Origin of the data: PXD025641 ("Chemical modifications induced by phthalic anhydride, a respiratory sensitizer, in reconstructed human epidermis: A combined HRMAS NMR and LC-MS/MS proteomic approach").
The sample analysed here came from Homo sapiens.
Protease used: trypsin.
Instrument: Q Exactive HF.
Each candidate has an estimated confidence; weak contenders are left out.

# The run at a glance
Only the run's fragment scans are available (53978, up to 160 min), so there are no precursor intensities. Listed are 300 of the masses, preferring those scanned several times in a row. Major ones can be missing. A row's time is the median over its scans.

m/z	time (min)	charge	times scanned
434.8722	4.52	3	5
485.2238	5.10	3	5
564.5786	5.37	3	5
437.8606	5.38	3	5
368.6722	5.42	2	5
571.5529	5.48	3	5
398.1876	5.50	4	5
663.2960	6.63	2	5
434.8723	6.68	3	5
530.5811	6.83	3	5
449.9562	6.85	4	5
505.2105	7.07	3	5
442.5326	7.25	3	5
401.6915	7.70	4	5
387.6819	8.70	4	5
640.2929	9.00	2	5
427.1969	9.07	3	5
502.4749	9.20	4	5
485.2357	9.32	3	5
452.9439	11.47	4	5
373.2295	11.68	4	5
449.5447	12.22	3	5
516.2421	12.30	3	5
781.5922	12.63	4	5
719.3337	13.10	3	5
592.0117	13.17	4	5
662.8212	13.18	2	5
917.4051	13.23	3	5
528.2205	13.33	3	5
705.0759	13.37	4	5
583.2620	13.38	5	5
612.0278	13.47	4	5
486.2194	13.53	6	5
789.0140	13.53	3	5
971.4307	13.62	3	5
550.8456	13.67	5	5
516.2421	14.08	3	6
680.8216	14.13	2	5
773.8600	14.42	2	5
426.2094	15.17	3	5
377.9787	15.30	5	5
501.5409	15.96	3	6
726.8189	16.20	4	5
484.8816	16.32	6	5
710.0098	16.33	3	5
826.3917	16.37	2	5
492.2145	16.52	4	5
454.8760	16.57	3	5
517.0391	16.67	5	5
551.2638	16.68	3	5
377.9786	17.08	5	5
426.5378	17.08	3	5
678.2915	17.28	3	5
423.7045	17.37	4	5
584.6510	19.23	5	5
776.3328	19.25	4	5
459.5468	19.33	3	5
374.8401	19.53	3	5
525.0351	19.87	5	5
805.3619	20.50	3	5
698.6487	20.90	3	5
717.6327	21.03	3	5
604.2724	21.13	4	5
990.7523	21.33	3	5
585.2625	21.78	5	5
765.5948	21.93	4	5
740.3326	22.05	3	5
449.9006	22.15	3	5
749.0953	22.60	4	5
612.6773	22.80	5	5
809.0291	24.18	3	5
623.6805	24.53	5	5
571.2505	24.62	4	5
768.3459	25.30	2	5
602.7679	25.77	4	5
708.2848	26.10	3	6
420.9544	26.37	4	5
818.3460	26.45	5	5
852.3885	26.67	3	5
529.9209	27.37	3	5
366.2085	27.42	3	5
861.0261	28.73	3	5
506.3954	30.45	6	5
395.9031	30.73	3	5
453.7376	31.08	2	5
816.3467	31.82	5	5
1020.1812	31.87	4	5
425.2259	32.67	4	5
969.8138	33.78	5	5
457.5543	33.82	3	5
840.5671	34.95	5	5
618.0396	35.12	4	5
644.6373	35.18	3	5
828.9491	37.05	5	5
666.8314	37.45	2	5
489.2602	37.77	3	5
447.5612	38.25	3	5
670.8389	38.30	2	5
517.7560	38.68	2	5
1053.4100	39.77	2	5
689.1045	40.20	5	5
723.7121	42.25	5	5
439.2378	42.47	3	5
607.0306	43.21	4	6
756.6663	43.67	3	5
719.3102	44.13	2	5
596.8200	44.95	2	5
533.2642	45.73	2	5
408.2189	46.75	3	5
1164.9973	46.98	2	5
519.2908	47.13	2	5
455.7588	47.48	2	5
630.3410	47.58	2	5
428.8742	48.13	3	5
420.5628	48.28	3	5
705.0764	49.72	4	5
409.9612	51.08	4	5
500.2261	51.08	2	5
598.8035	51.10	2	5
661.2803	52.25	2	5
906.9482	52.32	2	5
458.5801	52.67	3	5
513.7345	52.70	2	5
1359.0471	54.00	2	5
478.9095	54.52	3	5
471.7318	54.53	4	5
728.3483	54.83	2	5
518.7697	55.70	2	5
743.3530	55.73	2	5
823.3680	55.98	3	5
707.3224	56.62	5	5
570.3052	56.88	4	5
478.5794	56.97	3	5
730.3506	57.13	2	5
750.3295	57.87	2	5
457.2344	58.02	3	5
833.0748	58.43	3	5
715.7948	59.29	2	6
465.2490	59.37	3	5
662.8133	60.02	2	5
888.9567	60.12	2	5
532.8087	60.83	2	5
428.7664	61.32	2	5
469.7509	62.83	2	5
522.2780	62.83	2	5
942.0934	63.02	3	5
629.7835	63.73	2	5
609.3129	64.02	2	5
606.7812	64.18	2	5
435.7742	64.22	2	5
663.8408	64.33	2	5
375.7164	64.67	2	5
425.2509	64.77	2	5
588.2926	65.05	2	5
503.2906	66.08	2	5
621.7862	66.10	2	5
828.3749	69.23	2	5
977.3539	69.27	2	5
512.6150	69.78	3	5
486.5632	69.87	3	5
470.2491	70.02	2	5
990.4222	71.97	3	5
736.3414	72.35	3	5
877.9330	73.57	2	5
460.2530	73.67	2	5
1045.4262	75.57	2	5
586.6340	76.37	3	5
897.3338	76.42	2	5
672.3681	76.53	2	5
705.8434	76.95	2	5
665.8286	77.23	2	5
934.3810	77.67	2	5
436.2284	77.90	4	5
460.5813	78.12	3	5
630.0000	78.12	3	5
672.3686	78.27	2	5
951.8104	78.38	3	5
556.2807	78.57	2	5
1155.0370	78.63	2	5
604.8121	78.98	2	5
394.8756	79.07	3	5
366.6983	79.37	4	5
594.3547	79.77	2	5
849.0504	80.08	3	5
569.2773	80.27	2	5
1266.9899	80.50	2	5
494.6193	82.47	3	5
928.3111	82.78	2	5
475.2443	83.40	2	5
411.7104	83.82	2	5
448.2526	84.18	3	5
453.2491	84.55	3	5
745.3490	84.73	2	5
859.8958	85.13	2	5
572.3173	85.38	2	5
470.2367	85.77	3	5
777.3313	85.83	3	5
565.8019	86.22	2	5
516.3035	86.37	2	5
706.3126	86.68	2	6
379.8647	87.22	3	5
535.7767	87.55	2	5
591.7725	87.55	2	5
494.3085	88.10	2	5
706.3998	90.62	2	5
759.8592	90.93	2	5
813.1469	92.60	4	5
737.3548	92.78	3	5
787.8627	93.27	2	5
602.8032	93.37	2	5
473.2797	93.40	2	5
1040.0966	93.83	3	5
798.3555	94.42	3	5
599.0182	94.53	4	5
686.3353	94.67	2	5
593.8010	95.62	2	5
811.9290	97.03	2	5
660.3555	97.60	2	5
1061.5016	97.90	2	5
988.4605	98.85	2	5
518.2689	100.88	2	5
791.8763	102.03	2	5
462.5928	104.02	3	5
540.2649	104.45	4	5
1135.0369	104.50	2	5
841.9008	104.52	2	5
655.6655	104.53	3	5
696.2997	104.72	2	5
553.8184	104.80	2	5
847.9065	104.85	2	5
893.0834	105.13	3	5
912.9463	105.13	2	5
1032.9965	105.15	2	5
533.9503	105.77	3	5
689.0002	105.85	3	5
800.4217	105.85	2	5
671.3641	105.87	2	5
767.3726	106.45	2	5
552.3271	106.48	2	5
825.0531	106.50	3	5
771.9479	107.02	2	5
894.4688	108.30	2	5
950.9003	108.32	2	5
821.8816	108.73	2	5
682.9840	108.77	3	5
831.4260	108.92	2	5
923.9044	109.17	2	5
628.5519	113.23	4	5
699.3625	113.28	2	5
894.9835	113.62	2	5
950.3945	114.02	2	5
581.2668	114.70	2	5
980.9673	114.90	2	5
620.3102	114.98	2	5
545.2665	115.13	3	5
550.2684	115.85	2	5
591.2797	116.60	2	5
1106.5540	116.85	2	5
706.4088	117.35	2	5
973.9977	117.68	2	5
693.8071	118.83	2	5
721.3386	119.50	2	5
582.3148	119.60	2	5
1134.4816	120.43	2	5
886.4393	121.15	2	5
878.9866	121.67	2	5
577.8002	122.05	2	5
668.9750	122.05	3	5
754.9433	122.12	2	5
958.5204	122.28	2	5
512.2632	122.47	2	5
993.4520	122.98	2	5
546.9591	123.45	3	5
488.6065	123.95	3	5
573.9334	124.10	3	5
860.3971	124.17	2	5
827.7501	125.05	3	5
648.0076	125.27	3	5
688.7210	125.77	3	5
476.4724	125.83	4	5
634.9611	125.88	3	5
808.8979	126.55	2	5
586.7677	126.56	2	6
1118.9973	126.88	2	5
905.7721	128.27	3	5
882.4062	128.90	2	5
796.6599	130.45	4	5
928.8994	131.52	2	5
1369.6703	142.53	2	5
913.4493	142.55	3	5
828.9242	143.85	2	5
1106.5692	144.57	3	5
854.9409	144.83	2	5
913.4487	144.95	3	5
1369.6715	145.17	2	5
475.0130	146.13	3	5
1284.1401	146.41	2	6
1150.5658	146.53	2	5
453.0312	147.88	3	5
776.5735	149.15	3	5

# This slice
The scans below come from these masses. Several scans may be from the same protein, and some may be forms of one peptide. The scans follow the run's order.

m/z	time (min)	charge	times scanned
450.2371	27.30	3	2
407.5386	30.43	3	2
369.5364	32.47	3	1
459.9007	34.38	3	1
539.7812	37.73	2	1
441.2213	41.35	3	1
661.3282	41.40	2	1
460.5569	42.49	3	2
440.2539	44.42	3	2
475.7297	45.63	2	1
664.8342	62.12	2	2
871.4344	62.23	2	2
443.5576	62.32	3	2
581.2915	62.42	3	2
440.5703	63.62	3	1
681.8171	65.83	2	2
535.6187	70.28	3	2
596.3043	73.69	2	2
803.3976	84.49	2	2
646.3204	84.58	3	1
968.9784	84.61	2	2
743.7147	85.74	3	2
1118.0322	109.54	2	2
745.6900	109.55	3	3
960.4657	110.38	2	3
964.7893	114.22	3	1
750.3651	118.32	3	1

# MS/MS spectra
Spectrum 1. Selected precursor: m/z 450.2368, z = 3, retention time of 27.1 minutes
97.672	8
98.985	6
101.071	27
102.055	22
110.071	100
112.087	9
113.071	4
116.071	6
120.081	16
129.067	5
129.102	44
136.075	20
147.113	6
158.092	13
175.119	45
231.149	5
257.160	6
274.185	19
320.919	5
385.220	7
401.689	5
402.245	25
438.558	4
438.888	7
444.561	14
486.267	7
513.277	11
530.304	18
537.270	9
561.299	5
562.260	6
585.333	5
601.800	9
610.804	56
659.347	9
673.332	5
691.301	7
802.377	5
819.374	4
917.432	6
What each peak is: y1 at 175.119; y2 at 274.185; y3 at 402.245; y4 at 530.304; y5 at 659.347; y7 at 917.432; y8²⁺ at 537.270; y9²⁺ at 610.804; y1-NH3 at 158.092; y2-NH3 at 257.160; y3-NH3 at 385.220; y4-NH3 at 513.277; y9-H2O²⁺ at 601.800; b5-NH3 at 673.332; b6-NH3 at 802.377; b6-NH3²⁺ at 401.689; precursor-NH3³⁺ at 444.561; internal FREE at 562.260; imm. Q at 101.071; imm. E at 102.055; imm. R-NH3 at 112.087; imm. F at 120.081
Peptide candidates:
  KFREEEQQVR, 99%
Protein: Trichohyalin (TCHH, Q07283)

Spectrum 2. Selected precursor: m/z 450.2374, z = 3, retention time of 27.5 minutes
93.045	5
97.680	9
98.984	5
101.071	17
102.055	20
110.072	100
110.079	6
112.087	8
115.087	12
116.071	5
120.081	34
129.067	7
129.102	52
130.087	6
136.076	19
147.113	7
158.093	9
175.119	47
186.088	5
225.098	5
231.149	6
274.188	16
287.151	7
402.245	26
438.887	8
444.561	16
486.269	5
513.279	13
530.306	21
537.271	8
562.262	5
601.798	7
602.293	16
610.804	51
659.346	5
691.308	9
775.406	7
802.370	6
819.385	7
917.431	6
Same precursor as scan 1 and at about the same time. Recurring here: that scan's y1, y2, y3, y4, y5, y7, y8²⁺ and y9²⁺.
What each peak is: y1 at 175.119; y2 at 274.188; y3 at 402.245; y4 at 530.306; y5 at 659.346; y7 at 917.431; y8²⁺ at 537.271; y9²⁺ at 610.804; y1-NH3 at 158.093; y4-NH3 at 513.279; y9-H2O²⁺ at 601.798; y9-NH3²⁺ at 602.293; b6-NH3 at 802.370; precursor-NH3³⁺ at 444.561; internal FREE at 562.262; imm. Q at 101.071; imm. E at 102.055; imm. R-NH3 at 112.087; imm. F at 120.081
Peptide candidates:
  KFREEEQQVR, 99%
Protein: Trichohyalin (TCHH, Q07283)

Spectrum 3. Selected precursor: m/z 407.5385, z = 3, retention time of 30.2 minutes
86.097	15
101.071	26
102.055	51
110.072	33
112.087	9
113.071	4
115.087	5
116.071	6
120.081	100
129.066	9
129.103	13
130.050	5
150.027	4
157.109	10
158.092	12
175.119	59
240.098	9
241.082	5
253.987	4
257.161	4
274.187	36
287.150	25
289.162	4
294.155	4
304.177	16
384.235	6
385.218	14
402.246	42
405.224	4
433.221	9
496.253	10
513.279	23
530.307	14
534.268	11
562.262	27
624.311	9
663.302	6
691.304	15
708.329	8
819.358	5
Compared with scan 1, this peptide measures about 128.09 Da lighter. The peaks in common include that scan's y1, y2, y3 and y4.
What each peak is: y1 at 175.119; y2 at 274.187; y3 at 402.246; y4 at 530.307; b2 at 304.177; b3 at 433.221; b4 at 562.262; b5 at 691.304; b6 at 819.358; y1-H2O at 157.109; y1-NH3 at 158.092; y2-NH3 at 257.161; y3-H2O at 384.235; y3-NH3 at 385.218; y4-NH3 at 513.279; b2-NH3 at 287.150; a3 at 405.224; a4 at 534.268; imm. Q at 101.071; imm. E at 102.055; imm. R-NH3 at 112.087; imm. F at 120.081
Peptide candidates:
  FREEEQQVR, 99%
Protein: Trichohyalin (TCHH, Q07283)

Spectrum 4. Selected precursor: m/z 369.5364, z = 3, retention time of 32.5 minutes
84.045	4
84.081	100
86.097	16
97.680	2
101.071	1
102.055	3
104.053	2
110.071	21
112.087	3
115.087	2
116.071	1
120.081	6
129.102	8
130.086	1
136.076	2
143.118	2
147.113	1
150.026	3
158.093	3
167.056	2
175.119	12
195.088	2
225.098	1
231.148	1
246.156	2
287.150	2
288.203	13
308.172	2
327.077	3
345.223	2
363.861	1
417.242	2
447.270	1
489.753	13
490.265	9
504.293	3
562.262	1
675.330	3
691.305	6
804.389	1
What each peak is: y1 at 175.119; y2 at 288.203; y3 at 417.242; y5 at 675.330; y7²⁺ at 489.753; y1-NH3 at 158.093; precursor-NH3³⁺ at 363.861; internal FREE at 562.262; imm. E-H2O at 84.045; imm. K-NH3 at 84.081; imm. L/I at 86.097; imm. E at 102.055; imm. R-NH3 at 112.087; imm. F at 120.081
Peptide candidates:
  KFREEELR, 99%
Protein: Trichohyalin (TCHH, Q07283)

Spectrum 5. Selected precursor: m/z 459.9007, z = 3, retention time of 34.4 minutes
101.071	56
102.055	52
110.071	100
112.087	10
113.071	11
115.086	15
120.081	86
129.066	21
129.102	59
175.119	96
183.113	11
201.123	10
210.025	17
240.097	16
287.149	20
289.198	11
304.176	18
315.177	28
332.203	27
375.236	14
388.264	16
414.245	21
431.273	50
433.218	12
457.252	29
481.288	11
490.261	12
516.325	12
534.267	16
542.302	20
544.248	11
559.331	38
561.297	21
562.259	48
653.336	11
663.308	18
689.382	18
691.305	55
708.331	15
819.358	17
Against scan 3, the neutral mass is about 157.09 Da heavier. Recurring here: that scan's b2, b3, b4, b5, b6 and y1. Shifted by that mass: that scan's y2 to 431.273 (y3 here), y3 to 559.331 (y4 here).
What each peak is: y1 at 175.119; y2 at 332.203; y3 at 431.273; y4 at 559.331; b2 at 304.176; b3 at 433.218; b4 at 562.259; b5 at 691.305; b6 at 819.358; y2-NH3 at 315.177; y3-NH3 at 414.245; y4-NH3 at 542.302; b2-NH3 at 287.149; b4-H2O at 544.248; a4 at 534.267; a5 at 663.308; imm. Q at 101.071; imm. E at 102.055; imm. R-NH3 at 112.087; imm. F at 120.081
Peptide candidates:
  FREEEQQVR(cit)R, 90%
Protein: Trichohyalin (TCHH, Q07283)

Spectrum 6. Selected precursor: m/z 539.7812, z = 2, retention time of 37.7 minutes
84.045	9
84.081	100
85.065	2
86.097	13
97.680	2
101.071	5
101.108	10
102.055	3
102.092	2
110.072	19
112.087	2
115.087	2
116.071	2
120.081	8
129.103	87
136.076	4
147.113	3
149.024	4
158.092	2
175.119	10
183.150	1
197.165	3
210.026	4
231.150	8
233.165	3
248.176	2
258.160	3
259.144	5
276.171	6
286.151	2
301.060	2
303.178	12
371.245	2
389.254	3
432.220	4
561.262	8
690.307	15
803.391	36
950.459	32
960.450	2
What each peak is: y1 at 175.119; y2 at 303.178; y3 at 432.220; y4 at 561.262; y5 at 690.307; y6 at 803.391; y7 at 950.459; b2 at 276.171; b3 at 389.254; y1-NH3 at 158.092; y2-NH3 at 286.151; b2-H2O at 258.160; b2-NH3 at 259.144; b3-H2O at 371.245; a1 at 101.108; a2 at 248.176; imm. E-H2O at 84.045; imm. K-NH3 at 84.081; imm. L/I at 86.097; imm. Q at 101.071; imm. E at 102.055; imm. R-NH3 at 112.087; imm. F at 120.081
Peptide candidates:
  KFLEEEQR, 99%
Protein: Trichohyalin (TCHH, Q07283)

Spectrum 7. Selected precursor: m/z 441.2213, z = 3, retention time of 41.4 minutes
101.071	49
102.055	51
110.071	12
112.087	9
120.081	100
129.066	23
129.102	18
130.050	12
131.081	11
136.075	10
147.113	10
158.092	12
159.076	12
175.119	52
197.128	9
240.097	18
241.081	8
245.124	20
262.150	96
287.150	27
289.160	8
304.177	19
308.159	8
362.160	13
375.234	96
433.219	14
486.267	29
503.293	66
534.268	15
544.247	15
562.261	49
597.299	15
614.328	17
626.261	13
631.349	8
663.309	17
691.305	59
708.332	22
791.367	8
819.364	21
What each peak is: y1 at 175.119; y2 at 262.150; y3 at 375.234; y4 at 503.293; y5 at 631.349; b2 at 304.177; b3 at 433.219; b4 at 562.261; b5 at 691.305; b6 at 819.364; y1-NH3 at 158.092; y2-NH3 at 245.124; y4-NH3 at 486.267; y5-NH3 at 614.328; b2-NH3 at 287.150; b4-H2O at 544.247; a4 at 534.268; a5 at 663.309; a6 at 791.367; imm. Q at 101.071; imm. E at 102.055; imm. R-NH3 at 112.087; imm. F at 120.081
Peptide candidates:
  FREEEQQLSR, 99%
Protein: Trichohyalin (TCHH, Q07283)

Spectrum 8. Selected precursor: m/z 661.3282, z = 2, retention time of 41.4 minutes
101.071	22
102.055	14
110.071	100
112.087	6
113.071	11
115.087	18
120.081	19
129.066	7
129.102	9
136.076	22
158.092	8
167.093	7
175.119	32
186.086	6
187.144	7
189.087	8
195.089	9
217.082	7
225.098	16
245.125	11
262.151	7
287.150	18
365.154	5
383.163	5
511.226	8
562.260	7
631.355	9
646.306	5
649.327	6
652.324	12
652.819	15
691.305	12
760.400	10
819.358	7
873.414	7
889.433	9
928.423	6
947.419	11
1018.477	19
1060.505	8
Same neutral mass as scan 7, in a different charge state and at about the same time. The peaks in common include that scan's b4, b5, b6, y1, y2 and y5.
What each peak is: y1 at 175.119; y2 at 262.151; y5 at 631.355; y6 at 760.400; y7 at 889.433; y8 at 1018.477; b4 at 562.260; b5 at 691.305; b6 at 819.358; b7 at 947.419; b8 at 1060.505; y1-NH3 at 158.092; y2-NH3 at 245.125; b2-NH3 at 287.150; precursor-H2O²⁺ at 652.324; precursor-NH3²⁺ at 652.819; imm. Q at 101.071; imm. E at 102.055; imm. R-NH3 at 112.087; imm. F at 120.081
Peptide candidates:
  FREEEQQLSR, 99%
Protein: Trichohyalin (TCHH, Q07283)

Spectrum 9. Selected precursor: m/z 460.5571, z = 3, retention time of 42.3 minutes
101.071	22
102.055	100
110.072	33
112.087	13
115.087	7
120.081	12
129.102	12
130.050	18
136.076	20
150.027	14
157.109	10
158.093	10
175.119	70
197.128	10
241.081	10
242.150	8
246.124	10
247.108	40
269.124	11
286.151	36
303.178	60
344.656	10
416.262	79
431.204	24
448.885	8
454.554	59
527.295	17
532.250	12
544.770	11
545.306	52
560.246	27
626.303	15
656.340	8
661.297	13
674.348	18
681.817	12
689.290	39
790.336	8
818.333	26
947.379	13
What each peak is: y1 at 175.119; y2 at 303.178; y3 at 416.262; y4 at 545.306; y5 at 674.348; y8²⁺ at 544.770; y9²⁺ at 626.303; y1-H2O at 157.109; y1-NH3 at 158.093; y2-NH3 at 286.151; y4-H2O at 527.295; y5-H2O at 656.340; b3-NH3 at 431.204; b4-NH3 at 560.246; b5-NH3 at 689.290; b5-H2O²⁺ at 344.656; b6-NH3 at 818.333; b7-NH3 at 947.379; a1 at 101.071; precursor-H2O³⁺ at 454.554; internal LQ at 242.150; imm. E at 102.055; imm. R-NH3 at 112.087; imm. Y at 136.076
Peptide candidates:
  QYREEEELQR, 99%
Protein: Trichohyalin (TCHH, Q07283)

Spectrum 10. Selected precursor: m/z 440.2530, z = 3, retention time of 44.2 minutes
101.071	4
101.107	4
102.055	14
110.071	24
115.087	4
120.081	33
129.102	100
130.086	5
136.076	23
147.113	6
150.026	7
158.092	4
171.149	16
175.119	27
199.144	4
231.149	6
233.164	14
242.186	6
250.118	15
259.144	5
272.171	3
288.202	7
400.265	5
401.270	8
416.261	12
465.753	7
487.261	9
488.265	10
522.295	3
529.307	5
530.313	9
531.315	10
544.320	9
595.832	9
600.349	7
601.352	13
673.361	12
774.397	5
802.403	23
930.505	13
What each peak is: y1 at 175.119; y2 at 288.202; y3 at 416.261; y4 at 544.320; y5 at 673.361; y6 at 802.403; y7 at 930.505; y7²⁺ at 465.753; y8²⁺ at 522.295; y9²⁺ at 595.832; y1-NH3 at 158.092; b2-NH3 at 259.144; a1 at 101.107; imm. Q at 101.071; imm. E at 102.055; imm. F at 120.081
Peptide candidates:
  KFLKEEQQLR, 99%
Protein: Trichohyalin (TCHH, Q07283)

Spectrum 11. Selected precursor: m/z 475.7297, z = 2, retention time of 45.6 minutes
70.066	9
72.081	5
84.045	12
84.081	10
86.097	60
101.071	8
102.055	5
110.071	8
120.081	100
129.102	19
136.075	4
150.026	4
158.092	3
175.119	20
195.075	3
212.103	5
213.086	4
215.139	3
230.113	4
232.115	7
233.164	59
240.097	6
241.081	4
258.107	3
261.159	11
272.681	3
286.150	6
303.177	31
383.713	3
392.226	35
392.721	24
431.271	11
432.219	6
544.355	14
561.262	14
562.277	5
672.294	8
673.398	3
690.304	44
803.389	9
Relative to scan 6, this peptide measures about 128.10 Da lighter. Shared peaks include scan 6's y1, y2, y3, y4, y5 and y6. Moved by the same mass: scan 6's b3 to 261.159 (b2 here).
What each peak is: y1 at 175.119; y2 at 303.177; y3 at 432.219; y4 at 561.262; y5 at 690.304; y6 at 803.389; b2 at 261.159; y1-NH3 at 158.092; y2-NH3 at 286.150; y5-H2O at 672.294; a2 at 233.164; internal EQ-CO at 230.113; internal EQ-H2O at 240.097; internal EQ at 258.107; imm. E-H2O at 84.045; imm. L/I at 86.097; imm. Q at 101.071; imm. E at 102.055; imm. F at 120.081
Peptide candidates:
  FLEEEQR, 90%
Protein: Trichohyalin (TCHH, Q07283)

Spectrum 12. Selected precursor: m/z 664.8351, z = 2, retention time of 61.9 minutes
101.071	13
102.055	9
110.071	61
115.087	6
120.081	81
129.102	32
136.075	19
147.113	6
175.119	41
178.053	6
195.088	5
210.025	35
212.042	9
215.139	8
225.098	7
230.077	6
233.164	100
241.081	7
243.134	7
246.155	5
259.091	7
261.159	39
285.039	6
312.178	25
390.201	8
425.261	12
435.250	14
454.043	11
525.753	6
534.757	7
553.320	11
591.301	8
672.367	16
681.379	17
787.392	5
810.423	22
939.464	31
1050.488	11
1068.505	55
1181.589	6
What each peak is: y1 at 175.119; y2 at 312.178; y3 at 425.261; y4 at 553.320; y5 at 681.379; y6 at 810.423; y7 at 939.464; y8 at 1068.505; y8²⁺ at 534.757; y9 at 1181.589; y9²⁺ at 591.301; b2 at 261.159; b3 at 390.201; y8-H2O at 1050.488; y8-H2O²⁺ at 525.753; a2 at 233.164; internal LE-CO at 215.139; internal EE-H2O at 241.081; internal LE at 243.134; internal EE at 259.091; imm. Q at 101.071; imm. E at 102.055; imm. H at 110.071; imm. F at 120.081
Peptide candidates:
  FLEEEQQLHR, 99%
Protein: Trichohyalin (TCHH, Q07283)

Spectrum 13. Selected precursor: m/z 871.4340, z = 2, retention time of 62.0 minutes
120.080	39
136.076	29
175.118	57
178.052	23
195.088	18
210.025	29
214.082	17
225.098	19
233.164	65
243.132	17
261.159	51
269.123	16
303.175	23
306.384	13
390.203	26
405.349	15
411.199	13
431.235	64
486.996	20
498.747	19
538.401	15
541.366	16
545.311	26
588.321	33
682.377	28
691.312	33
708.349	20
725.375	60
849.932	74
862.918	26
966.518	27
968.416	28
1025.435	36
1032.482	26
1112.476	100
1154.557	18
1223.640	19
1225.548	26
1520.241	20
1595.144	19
Against scan 12, this peptide measures about 413.20 Da heavier. Shared peaks include scan 12's b2, b3 and y1. Shifted by that mass: that scan's y2 to 725.375 (y5 here), y4 to 966.518 (y7 here), y6 to 1223.640 (y9 here).
What each peak is: y1 at 175.118; y2 at 303.175; y3 at 431.235; y4 at 588.321; y5 at 725.375; y7 at 966.518; y9 at 1223.640; b2 at 261.159; b3 at 390.203; b9 at 1154.557; y5-NH3 at 708.349; a2 at 233.164; precursor-NH3²⁺ at 862.918; internal LE at 243.132; imm. F at 120.080
Peptide candidates:
  FLEEEQQLHR(cit)QQR, 85%
Protein: Trichohyalin (TCHH, Q07283)

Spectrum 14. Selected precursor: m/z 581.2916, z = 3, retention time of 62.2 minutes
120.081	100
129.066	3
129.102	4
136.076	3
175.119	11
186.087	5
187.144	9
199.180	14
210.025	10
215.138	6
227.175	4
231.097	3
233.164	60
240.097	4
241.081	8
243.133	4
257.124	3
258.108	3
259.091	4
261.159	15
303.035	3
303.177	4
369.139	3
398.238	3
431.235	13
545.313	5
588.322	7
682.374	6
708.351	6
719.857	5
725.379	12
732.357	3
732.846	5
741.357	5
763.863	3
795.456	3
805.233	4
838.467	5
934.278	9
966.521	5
The same neutral mass as scan 13, in a different charge state and at about the same time. The peaks in common include scan 13's b2, y1, y2, y3, y4, y5 and y7.
What each peak is: y1 at 175.119; y2 at 303.177; y3 at 431.235; y4 at 588.322; y5 at 725.379; y6 at 838.467; y7 at 966.521; y11²⁺ at 741.357; b2 at 261.159; y5-NH3 at 708.351; y11-H2O²⁺ at 732.357; y11-NH3²⁺ at 732.846; a2 at 233.164; internal LE-CO at 215.138; internal EE-CO at 231.097; internal EQ-H2O at 240.097; internal EE-H2O at 241.081; internal LE at 243.133; internal QQ at 257.124; internal EQ at 258.108; internal EE at 259.091; imm. F at 120.081
Peptide candidates:
  FLEEEQQLHR(cit)QQR, 90%
Protein: Trichohyalin (TCHH, Q07283)

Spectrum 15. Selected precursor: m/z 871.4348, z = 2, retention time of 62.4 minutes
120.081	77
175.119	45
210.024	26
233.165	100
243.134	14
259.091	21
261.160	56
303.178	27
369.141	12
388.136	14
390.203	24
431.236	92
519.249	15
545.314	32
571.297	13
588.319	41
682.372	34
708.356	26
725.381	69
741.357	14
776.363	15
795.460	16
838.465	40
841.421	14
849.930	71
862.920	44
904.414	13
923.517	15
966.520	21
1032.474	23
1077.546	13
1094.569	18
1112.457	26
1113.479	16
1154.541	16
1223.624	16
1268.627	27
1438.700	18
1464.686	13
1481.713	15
Same precursor as scan 13 and at about the same time. The peaks in common include that scan's b9, y1, y2, y3, y4, y5, y7 and y9.
What each peak is: y1 at 175.119; y2 at 303.178; y3 at 431.236; y4 at 588.319; y5 at 725.381; y6 at 838.465; y7 at 966.520; y8 at 1094.569; y9 at 1223.624; y11 at 1481.713; y11²⁺ at 741.357; b2 at 261.160; b3 at 390.203; b4 at 519.249; b7 at 904.414; b9 at 1154.541; y4-NH3 at 571.297; y5-NH3 at 708.356; y8-NH3 at 1077.546; y11-NH3 at 1464.686; a2 at 233.165; precursor-NH3²⁺ at 862.920; internal LE at 243.134; internal EE at 259.091; internal EEE at 388.136; imm. F at 120.081
Peptide candidates:
  FLEEEQQLHR(cit)QQR, 90%
Protein: Trichohyalin (TCHH, Q07283)

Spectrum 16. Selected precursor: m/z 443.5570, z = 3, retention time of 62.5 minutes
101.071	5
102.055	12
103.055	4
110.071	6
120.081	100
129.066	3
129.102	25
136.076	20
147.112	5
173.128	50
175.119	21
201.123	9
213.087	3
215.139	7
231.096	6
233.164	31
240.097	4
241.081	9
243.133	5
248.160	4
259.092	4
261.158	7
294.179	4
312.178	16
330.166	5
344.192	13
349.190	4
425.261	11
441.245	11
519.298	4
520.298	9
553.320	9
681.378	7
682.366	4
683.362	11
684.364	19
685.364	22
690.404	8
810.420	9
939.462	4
The same neutral mass as scan 12, at another charge. The peaks in common include scan 12's b2, y1, y2, y3, y4, y5, y6 and y7.
What each peak is: y1 at 175.119; y2 at 312.178; y3 at 425.261; y4 at 553.320; y5 at 681.378; y6 at 810.420; y7 at 939.462; b2 at 261.158; a2 at 233.164; internal LE-CO at 215.139; internal EE-CO at 231.096; internal EE-H2O at 241.081; internal LE at 243.133; internal EE at 259.092; imm. Q at 101.071; imm. E at 102.055; imm. H at 110.071; imm. F at 120.081
Peptide candidates:
  FLEEEQQLHR, 99%
Protein: Trichohyalin (TCHH, Q07283)

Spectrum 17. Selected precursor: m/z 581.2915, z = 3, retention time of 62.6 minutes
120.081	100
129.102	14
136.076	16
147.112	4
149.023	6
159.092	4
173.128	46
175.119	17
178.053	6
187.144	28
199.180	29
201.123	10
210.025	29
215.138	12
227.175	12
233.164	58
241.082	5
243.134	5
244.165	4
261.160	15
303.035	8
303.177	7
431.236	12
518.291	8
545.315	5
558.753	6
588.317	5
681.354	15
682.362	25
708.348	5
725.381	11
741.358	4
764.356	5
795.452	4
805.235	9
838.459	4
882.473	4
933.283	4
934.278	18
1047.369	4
Same precursor as scan 14 and at about the same time. Shared peaks include scan 14's b2, y1, y2, y3, y4, y5, y6 and y11²⁺.
What each peak is: y1 at 175.119; y2 at 303.177; y3 at 431.236; y4 at 588.317; y5 at 725.381; y6 at 838.459; y11²⁺ at 741.358; b2 at 261.160; y5-NH3 at 708.348; a2 at 233.164; internal LE-CO at 215.138; internal LE at 243.134; imm. F at 120.081
Peptide candidates:
  FLEEEQQLHR(cit)QQR, 90%
Protein: Trichohyalin (TCHH, Q07283)

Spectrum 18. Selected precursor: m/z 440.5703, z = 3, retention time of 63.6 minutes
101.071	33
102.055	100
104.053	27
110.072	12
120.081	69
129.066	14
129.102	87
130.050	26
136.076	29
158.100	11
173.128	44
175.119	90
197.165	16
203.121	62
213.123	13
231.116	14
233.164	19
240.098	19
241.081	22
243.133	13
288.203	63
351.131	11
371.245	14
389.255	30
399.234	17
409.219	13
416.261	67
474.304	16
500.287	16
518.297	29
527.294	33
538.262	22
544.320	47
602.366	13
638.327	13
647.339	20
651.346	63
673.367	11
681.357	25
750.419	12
What each peak is: y1 at 175.119; y2 at 288.203; y3 at 416.261; y4 at 544.320; y5 at 673.367; b3 at 389.255; b4 at 518.297; b5 at 647.339; y3-NH3 at 399.234; y4-NH3 at 527.294; b3-H2O at 371.245; b4-H2O at 500.287; internal LE at 243.133; imm. Q at 101.071; imm. E at 102.055; imm. F at 120.081
Peptide candidates:
  KFLEEEQQLR, 99%
Protein: Trichohyalin (TCHH, Q07283)

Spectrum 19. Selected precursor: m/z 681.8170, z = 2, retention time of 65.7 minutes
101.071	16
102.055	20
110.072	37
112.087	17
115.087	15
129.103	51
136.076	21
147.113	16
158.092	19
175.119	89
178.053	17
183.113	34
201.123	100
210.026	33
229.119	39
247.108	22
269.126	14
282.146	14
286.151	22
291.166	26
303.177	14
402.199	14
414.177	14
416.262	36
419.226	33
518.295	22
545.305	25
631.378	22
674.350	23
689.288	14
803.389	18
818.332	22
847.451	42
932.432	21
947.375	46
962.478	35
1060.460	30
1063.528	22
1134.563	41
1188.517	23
Against scan 9, this peptide measures about 17.03 Da lighter. The peaks in common include scan 9's y1, y2, y3, y4 and y5.
What each peak is: y1 at 175.119; y2 at 303.177; y3 at 416.262; y4 at 545.305; y5 at 674.350; y6 at 803.389; y6²⁺ at 402.199; y7 at 932.432; b5 at 689.288; b6 at 818.332; b7 at 947.375; b8 at 1060.460; b9 at 1188.517; y1-NH3 at 158.092; y2-NH3 at 286.151; b3-NH3 at 414.177; a2 at 247.108; imm. Q at 101.071; imm. E at 102.055; imm. R-NH3 at 112.087; imm. Y at 136.076
Peptide candidates:
  (pyro)-QYREEEELQR, 99%
Protein: Trichohyalin (TCHH, Q07283)

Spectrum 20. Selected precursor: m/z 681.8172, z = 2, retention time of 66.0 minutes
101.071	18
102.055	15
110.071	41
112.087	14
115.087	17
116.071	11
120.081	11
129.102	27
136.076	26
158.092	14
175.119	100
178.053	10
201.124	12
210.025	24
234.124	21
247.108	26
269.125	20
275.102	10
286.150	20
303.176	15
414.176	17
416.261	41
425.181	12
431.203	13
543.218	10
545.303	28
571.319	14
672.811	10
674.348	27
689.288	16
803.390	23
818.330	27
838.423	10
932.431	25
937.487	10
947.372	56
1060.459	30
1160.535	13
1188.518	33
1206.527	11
Same precursor as scan 19 and at about the same time. Shared peaks include that scan's b9, y1, y2, y3, y4, y5, y6 and y7.
What each peak is: y1 at 175.119; y2 at 303.176; y3 at 416.261; y4 at 545.303; y5 at 674.348; y6 at 803.390; y7 at 932.431; b2 at 275.102; b3 at 431.203; b5 at 689.288; b6 at 818.330; b7 at 947.372; b8 at 1060.459; b9 at 1188.518; y1-NH3 at 158.092; y2-NH3 at 286.150; b3-NH3 at 414.176; b4-NH3 at 543.218; a2 at 247.108; precursor-H2O²⁺ at 672.811; imm. Q at 101.071; imm. E at 102.055; imm. R-NH3 at 112.087; imm. Y at 136.076
Peptide candidates:
  (pyro)-QYREEEELQR, 99%
Protein: Trichohyalin (TCHH, Q07283)

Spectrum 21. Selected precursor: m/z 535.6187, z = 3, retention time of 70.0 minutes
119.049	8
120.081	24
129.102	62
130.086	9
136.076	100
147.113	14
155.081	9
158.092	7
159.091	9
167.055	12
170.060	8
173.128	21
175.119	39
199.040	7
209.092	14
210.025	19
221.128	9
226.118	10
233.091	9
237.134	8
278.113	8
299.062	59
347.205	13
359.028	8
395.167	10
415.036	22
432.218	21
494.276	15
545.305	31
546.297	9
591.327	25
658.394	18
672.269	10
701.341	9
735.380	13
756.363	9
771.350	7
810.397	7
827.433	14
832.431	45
What each peak is: y1 at 175.119; y3 at 432.218; y4 at 545.305; y5 at 658.394; y1-NH3 at 158.092; imm. F at 120.081
Peptide candidates:
  KFREEEQLLQER, 90%
Protein: Trichohyalin (TCHH, Q07283)
Another precursor seems to contribute: YNEQHVPGSPFTAR (3+), giving b2 at 278.113; y3 at 347.205; y5 at 591.327; b5 at 672.269; y7 at 735.380; y8 at 832.431

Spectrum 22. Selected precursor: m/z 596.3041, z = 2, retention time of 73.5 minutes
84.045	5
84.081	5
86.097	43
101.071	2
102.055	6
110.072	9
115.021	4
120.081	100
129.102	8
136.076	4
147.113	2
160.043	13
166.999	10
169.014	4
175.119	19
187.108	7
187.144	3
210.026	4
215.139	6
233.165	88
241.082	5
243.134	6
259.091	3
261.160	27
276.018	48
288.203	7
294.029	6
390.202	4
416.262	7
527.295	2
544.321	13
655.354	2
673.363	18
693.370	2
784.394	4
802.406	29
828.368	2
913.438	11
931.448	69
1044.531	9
Compared with scan 18, this peptide measures about 128.10 Da lighter. Shared peaks include that scan's y1, y2, y3, y4 and y5. Moved by the same mass: that scan's b3 to 261.160 (b2 here), b4 to 390.202 (b3 here).
What each peak is: y1 at 175.119; y2 at 288.203; y3 at 416.262; y4 at 544.321; y5 at 673.363; y6 at 802.406; y7 at 931.448; y8 at 1044.531; b2 at 261.160; b3 at 390.202; y4-NH3 at 527.295; y5-H2O at 655.354; y6-H2O at 784.394; y7-H2O at 913.438; a2 at 233.165; internal LE-CO at 215.139; internal EE-H2O at 241.082; internal LE at 243.134; internal EE at 259.091; imm. E-H2O at 84.045; imm. L/I at 86.097; imm. Q at 101.071; imm. E at 102.055; imm. F at 120.081
Peptide candidates:
  FLEEEQQLR, 99%
Protein: Trichohyalin (TCHH, Q07283)

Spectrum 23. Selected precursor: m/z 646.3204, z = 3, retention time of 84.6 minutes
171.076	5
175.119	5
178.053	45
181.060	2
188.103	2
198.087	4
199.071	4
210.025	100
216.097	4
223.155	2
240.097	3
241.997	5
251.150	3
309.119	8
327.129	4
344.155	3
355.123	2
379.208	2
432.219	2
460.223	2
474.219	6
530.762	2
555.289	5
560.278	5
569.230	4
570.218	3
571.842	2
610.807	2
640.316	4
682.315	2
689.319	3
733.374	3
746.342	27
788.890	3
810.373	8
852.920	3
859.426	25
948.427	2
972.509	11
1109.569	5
What each peak is: y1 at 175.119; y3 at 432.219; y4 at 560.278; y5 at 689.319; y6 at 746.342; y7 at 859.426; y8 at 972.509; y9 at 1109.569; y9²⁺ at 555.289; y12²⁺ at 733.374; b2 at 216.097; b3 at 344.155; y10-NH3²⁺ at 610.807; y13-NH3²⁺ at 788.890; y14-NH3²⁺ at 852.920; b2-H2O at 198.087; b2-NH3 at 199.071; b3-NH3 at 327.129; b5-H2O at 569.230; b5-NH3 at 570.218; b6-H2O at 682.315; b7-H2O at 810.373; b8-H2O²⁺ at 474.219; b9-H2O²⁺ at 530.762; a2 at 188.103; precursor-H2O³⁺ at 640.316; internal HL-CO at 223.155; internal HL at 251.150; internal LQH at 379.208
Peptide candidates:
  QSQQDLQHLLGEQQER, 99%
Protein: Trichohyalin (TCHH, Q07283)

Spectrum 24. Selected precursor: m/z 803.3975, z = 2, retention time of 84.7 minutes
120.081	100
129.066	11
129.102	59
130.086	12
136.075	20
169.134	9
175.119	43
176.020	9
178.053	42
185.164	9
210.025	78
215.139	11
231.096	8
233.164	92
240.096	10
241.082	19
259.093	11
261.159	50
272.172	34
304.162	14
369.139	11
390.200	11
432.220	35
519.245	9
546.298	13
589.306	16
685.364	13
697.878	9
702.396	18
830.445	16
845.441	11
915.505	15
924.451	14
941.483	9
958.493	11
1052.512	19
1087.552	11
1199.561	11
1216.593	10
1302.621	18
Relative to scan 22, this peptide measures about 414.19 Da heavier. The peaks in common include that scan's b2, b3 and y1. Moved by the same mass: that scan's y2 to 702.396 (y5 here), y3 to 830.445 (y6 here), y4 to 958.493 (y7 here), y5 to 1087.552 (y8 here), y6 to 1216.593 (y9 here).
What each peak is: y1 at 175.119; y2 at 304.162; y3 at 432.220; y4 at 589.306; y5 at 702.396; y6 at 830.445; y7 at 958.493; y8 at 1087.552; y9 at 1216.593; b2 at 261.159; b3 at 390.200; b4 at 519.245; b10 at 1302.621; y5-NH3 at 685.364; y7-NH3 at 941.483; y9-NH3 at 1199.561; a2 at 233.164; internal EE-CO at 231.096; internal EE-H2O at 241.082; internal EE at 259.093; imm. F at 120.081
Peptide candidates:
  FLEEEQQLR(cit)QER, 90%
Protein: Trichohyalin (TCHH, Q07283)

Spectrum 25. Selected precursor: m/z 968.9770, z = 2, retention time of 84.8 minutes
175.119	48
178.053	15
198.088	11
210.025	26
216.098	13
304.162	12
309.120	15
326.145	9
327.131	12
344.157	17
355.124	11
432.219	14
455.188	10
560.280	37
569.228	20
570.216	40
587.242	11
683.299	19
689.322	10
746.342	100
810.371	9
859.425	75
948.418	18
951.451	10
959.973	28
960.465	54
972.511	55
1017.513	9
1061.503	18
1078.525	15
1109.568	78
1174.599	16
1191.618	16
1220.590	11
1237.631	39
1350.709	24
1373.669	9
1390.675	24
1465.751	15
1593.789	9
The same neutral mass as scan 23, in a different charge state and at about the same time. Recurring here: scan 23's y1, y3, y4, y5, y6, y7, y8 and y9.
What each peak is: y1 at 175.119; y2 at 304.162; y3 at 432.219; y4 at 560.280; y5 at 689.322; y6 at 746.342; y7 at 859.425; y8 at 972.511; y9 at 1109.568; y10 at 1237.631; y11 at 1350.709; y12 at 1465.751; y13 at 1593.789; b2 at 216.098; b3 at 344.157; b5 at 587.242; b9 at 1078.525; b10 at 1191.618; y10-NH3 at 1220.590; b2-H2O at 198.088; b3-H2O at 326.145; b3-NH3 at 327.131; b4-NH3 at 455.188; b5-H2O at 569.228; b5-NH3 at 570.216; b6-NH3 at 683.299; b7-H2O at 810.371; b8-NH3 at 948.418; b9-NH3 at 1061.503; precursor-H2O²⁺ at 959.973; precursor-NH3²⁺ at 960.465
Peptide candidates:
  QSQQDLQHLLGEQQER, 99%
Protein: Trichohyalin (TCHH, Q07283)

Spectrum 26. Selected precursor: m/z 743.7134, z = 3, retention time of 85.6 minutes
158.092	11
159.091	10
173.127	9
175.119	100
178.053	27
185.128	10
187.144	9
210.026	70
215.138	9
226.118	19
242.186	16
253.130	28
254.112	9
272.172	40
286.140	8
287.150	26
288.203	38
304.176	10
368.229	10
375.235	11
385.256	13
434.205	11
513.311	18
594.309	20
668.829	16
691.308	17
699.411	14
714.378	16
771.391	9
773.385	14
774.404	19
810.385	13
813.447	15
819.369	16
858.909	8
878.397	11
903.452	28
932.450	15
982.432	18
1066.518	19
What each peak is: y1 at 175.119; y2 at 288.203; y3 at 385.256; y4 at 513.311; y6 at 771.391; b2 at 304.176; b5 at 691.308; b6 at 819.369; b7 at 932.450; b13²⁺ at 858.909; y1-NH3 at 158.092; y3-NH3 at 368.229; b2-NH3 at 287.150
Peptide candidates:
  FREEEQLLQEREEQPLR, 99%
Protein: Trichohyalin (TCHH, Q07283)

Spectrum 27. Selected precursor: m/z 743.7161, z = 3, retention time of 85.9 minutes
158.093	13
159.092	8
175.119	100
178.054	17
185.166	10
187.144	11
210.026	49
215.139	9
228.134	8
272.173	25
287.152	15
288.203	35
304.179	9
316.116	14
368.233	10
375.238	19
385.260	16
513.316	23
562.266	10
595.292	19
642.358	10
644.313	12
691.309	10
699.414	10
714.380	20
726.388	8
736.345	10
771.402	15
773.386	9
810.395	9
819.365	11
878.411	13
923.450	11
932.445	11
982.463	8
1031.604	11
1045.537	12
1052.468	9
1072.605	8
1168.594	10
Same precursor as scan 26 and at about the same time. Recurring here: that scan's b5, b6, b7, y1, y2, y3, y4 and y6.
What each peak is: y1 at 175.119; y2 at 288.203; y3 at 385.260; y4 at 513.316; y5 at 642.358; y6 at 771.402; b2 at 304.179; b4 at 562.266; b5 at 691.309; b6 at 819.365; b7 at 932.445; b8 at 1045.537; y1-NH3 at 158.093; y3-NH3 at 368.233; b2-NH3 at 287.152
Peptide candidates:
  FREEEQLLQEREEQPLR, 99%
Protein: Trichohyalin (TCHH, Q07283)

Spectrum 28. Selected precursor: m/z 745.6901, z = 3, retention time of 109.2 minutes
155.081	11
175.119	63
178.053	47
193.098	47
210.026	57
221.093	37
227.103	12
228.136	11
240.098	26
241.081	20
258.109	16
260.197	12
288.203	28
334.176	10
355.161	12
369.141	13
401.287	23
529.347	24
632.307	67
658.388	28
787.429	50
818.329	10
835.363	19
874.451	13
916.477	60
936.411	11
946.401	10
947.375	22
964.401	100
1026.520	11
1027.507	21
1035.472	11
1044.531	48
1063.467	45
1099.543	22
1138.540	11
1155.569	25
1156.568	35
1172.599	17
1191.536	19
What each peak is: y1 at 175.119; y2 at 288.203; y3 at 401.287; y4 at 529.347; y5 at 658.388; y6 at 787.429; y7 at 916.477; y8 at 1044.531; y9 at 1172.599; b6 at 835.363; b7 at 964.401; b8 at 1063.467; b9 at 1191.536; y8-H2O at 1026.520; y8-NH3 at 1027.507; y9-NH3 at 1155.569; b6-NH3 at 818.329; b7-H2O at 946.401; b7-NH3 at 947.375; a7 at 936.411; a8 at 1035.472; internal VQ at 228.136; internal QE-H2O at 240.098; internal QE at 258.109
Peptide candidates:
  QYREEEEVQQEEEQLLR, 99%
Protein: Trichohyalin (TCHH, Q07283)
Another precursor seems to contribute: GYLGPEQLPDC(cam)LK (2+), giving b2 at 221.093; y2 at 260.197; b3 at 334.176; y5 at 632.307; y9 at 1099.543; y10 at 1156.568

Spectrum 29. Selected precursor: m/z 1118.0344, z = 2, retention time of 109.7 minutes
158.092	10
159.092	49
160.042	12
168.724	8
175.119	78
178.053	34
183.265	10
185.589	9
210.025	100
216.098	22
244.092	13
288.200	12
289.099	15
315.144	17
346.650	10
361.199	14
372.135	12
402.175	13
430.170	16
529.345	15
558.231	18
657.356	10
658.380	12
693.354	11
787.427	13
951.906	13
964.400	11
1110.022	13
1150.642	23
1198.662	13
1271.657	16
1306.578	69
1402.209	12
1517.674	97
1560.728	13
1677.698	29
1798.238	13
The same neutral mass as scan 28, in a different charge state. Shared peaks include that scan's b7, y1, y2, y4, y5 and y6.
What each peak is: y1 at 175.119; y2 at 288.200; y4 at 529.345; y5 at 658.380; y6 at 787.427; y10 at 1271.657; b7 at 964.400; y1-NH3 at 158.092
Peptide candidates:
  QYREEEEVQQEEEQLLR, 90%
Protein: Trichohyalin (TCHH, Q07283)

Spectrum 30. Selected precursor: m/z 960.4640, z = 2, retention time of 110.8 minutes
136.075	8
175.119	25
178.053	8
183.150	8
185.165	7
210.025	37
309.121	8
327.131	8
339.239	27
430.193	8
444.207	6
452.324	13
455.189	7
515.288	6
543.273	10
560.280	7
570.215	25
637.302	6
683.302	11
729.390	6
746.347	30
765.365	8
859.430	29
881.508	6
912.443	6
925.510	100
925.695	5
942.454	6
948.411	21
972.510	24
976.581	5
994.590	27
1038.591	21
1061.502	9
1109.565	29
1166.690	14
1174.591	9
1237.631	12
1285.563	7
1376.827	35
Relative to scan 23, the neutral mass is about 17.03 Da lighter. Recurring here: scan 23's y1, y4, y6, y7, y8 and y9. Shifted by that mass: that scan's b3 to 327.131.
What each peak is: y1 at 175.119; y4 at 560.280; y6 at 746.347; y7 at 859.430; y8 at 972.510; y9 at 1109.565; y10 at 1237.631; b3 at 327.131; b4 at 455.189; b5 at 570.215; b6 at 683.302; b8 at 948.411; b9 at 1061.502; b10 at 1174.591; b3-H2O at 309.121
Peptide candidates:
  (pyro)-QSQQDLQHLLGEQQER, 99%
Protein: Trichohyalin (TCHH, Q07283)
Another precursor seems to contribute: VLDSGAPIKIPVGPETLGR (2+), giving y7 at 729.390; b9 at 881.508; y9 at 925.510; b10 at 994.590; y10 at 1038.591; y11 at 1166.690; y13 at 1376.827

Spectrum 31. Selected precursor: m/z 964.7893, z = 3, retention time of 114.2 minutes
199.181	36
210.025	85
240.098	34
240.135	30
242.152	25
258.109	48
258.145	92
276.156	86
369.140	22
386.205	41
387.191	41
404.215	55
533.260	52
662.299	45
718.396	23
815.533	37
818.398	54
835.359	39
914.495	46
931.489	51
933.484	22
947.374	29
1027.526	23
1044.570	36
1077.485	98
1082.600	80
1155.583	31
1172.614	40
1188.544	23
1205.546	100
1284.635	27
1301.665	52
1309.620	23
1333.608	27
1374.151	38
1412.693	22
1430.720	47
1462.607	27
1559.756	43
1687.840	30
What each peak is: y2 at 276.156; y3 at 404.215; y4 at 533.260; y5 at 662.299; y6 at 818.398; y7 at 931.489; y8 at 1044.570; y9 at 1172.614; y10 at 1301.665; y11 at 1430.720; y12 at 1559.756; y13 at 1687.840; b6 at 835.359; b8 at 1077.485; b9 at 1205.546; b10 at 1333.608; y2-H2O at 258.145; y3-H2O at 386.205; y3-NH3 at 387.191; y10-NH3 at 1284.635; y11-H2O at 1412.693; y21-NH3²⁺ at 1374.151; b7-NH3 at 947.374; internal QE-H2O at 240.098; internal LQ at 242.152; internal QE at 258.109
Peptide candidates:
  QYREEEELQQEEEQLLREEQEK, 99%
Protein: Trichohyalin (TCHH, Q07283)

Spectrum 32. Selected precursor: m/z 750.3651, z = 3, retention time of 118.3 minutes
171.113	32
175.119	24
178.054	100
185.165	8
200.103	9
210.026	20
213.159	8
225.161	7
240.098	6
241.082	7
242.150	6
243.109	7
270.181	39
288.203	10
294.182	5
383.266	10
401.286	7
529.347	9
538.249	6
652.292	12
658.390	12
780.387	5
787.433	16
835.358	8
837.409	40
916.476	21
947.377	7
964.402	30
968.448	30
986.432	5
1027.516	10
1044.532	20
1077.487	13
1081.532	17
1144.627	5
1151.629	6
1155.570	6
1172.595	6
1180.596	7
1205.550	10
Against scan 31, the neutral mass is about 643.27 Da lighter. Recurring here: that scan's b6, b8 and b9. Moved by the same mass: that scan's y6 to 175.119 (y1 here), y9 to 529.347 (y4 here), y10 to 658.390 (y5 here), y11 to 787.433 (y6 here), y12 to 916.476 (y7 here).
What each peak is: y1 at 175.119; y2 at 288.203; y3 at 401.286; y4 at 529.347; y5 at 658.390; y6 at 787.433; y7 at 916.476; y8 at 1044.532; y9 at 1172.595; b6 at 835.358; b7 at 964.402; b8 at 1077.487; b9 at 1205.550; y8-NH3 at 1027.516; y9-NH3 at 1155.570; b7-NH3 at 947.377
Peptide candidates:
  QYREEEELQQEEEQLLR, 99%
Protein: Trichohyalin (TCHH, Q07283)

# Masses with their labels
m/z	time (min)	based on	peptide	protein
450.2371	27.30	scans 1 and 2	KFREEEQQVR	TCHH
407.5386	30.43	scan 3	FREEEQQVR	TCHH
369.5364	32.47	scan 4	KFREEELR	TCHH
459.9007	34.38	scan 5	FREEEQQVR(cit)R	TCHH
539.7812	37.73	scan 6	KFLEEEQR	TCHH
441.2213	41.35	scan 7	FREEEQQLSR	TCHH
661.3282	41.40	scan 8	FREEEQQLSR	TCHH
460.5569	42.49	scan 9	QYREEEELQR	TCHH
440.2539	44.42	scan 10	KFLKEEQQLR	TCHH
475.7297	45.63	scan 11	FLEEEQR	TCHH
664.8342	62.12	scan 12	FLEEEQQLHR	TCHH
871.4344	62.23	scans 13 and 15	FLEEEQQLHR(cit)QQR	TCHH
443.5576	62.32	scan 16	FLEEEQQLHR	TCHH
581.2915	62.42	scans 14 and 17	FLEEEQQLHR(cit)QQR	TCHH
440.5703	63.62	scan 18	KFLEEEQQLR	TCHH
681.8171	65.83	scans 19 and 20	(pyro)-QYREEEELQR	TCHH
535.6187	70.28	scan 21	KFREEEQLLQER	TCHH
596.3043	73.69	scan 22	FLEEEQQLR	TCHH
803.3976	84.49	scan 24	FLEEEQQLR(cit)QER	TCHH
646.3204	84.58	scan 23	QSQQDLQHLLGEQQER	TCHH
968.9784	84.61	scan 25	QSQQDLQHLLGEQQER	TCHH
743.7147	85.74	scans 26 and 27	FREEEQLLQEREEQPLR	TCHH
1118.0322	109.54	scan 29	QYREEEEVQQEEEQLLR	TCHH
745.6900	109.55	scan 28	QYREEEEVQQEEEQLLR	TCHH
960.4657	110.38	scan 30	(pyro)-QSQQDLQHLLGEQQER	TCHH
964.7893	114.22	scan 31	QYREEEELQQEEEQLLREEQEK	TCHH
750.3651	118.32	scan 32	QYREEEELQQEEEQLLR	TCHH

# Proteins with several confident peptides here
- Scans 1, 2, 3, 4, 5, 6, 7, 8, 9, 10, 11, 12, 13, 14, 15, 16, 17, 18, 19, 20, 21, 22, 23, 24, 25, 26, 27, 28, 29, 30, 31 and 32: 20 peptides of Trichohyalin (TCHH, Q07283). These scans cover residues 1139-1155, 1169-1190, 1198-1207, 1262-1277, 1337-1354, 1361-1368, 1375-1382, 1391-1400, 1416-1425, 1431-1441, 1447-1459 and 1517-1529 of its 1943 residues.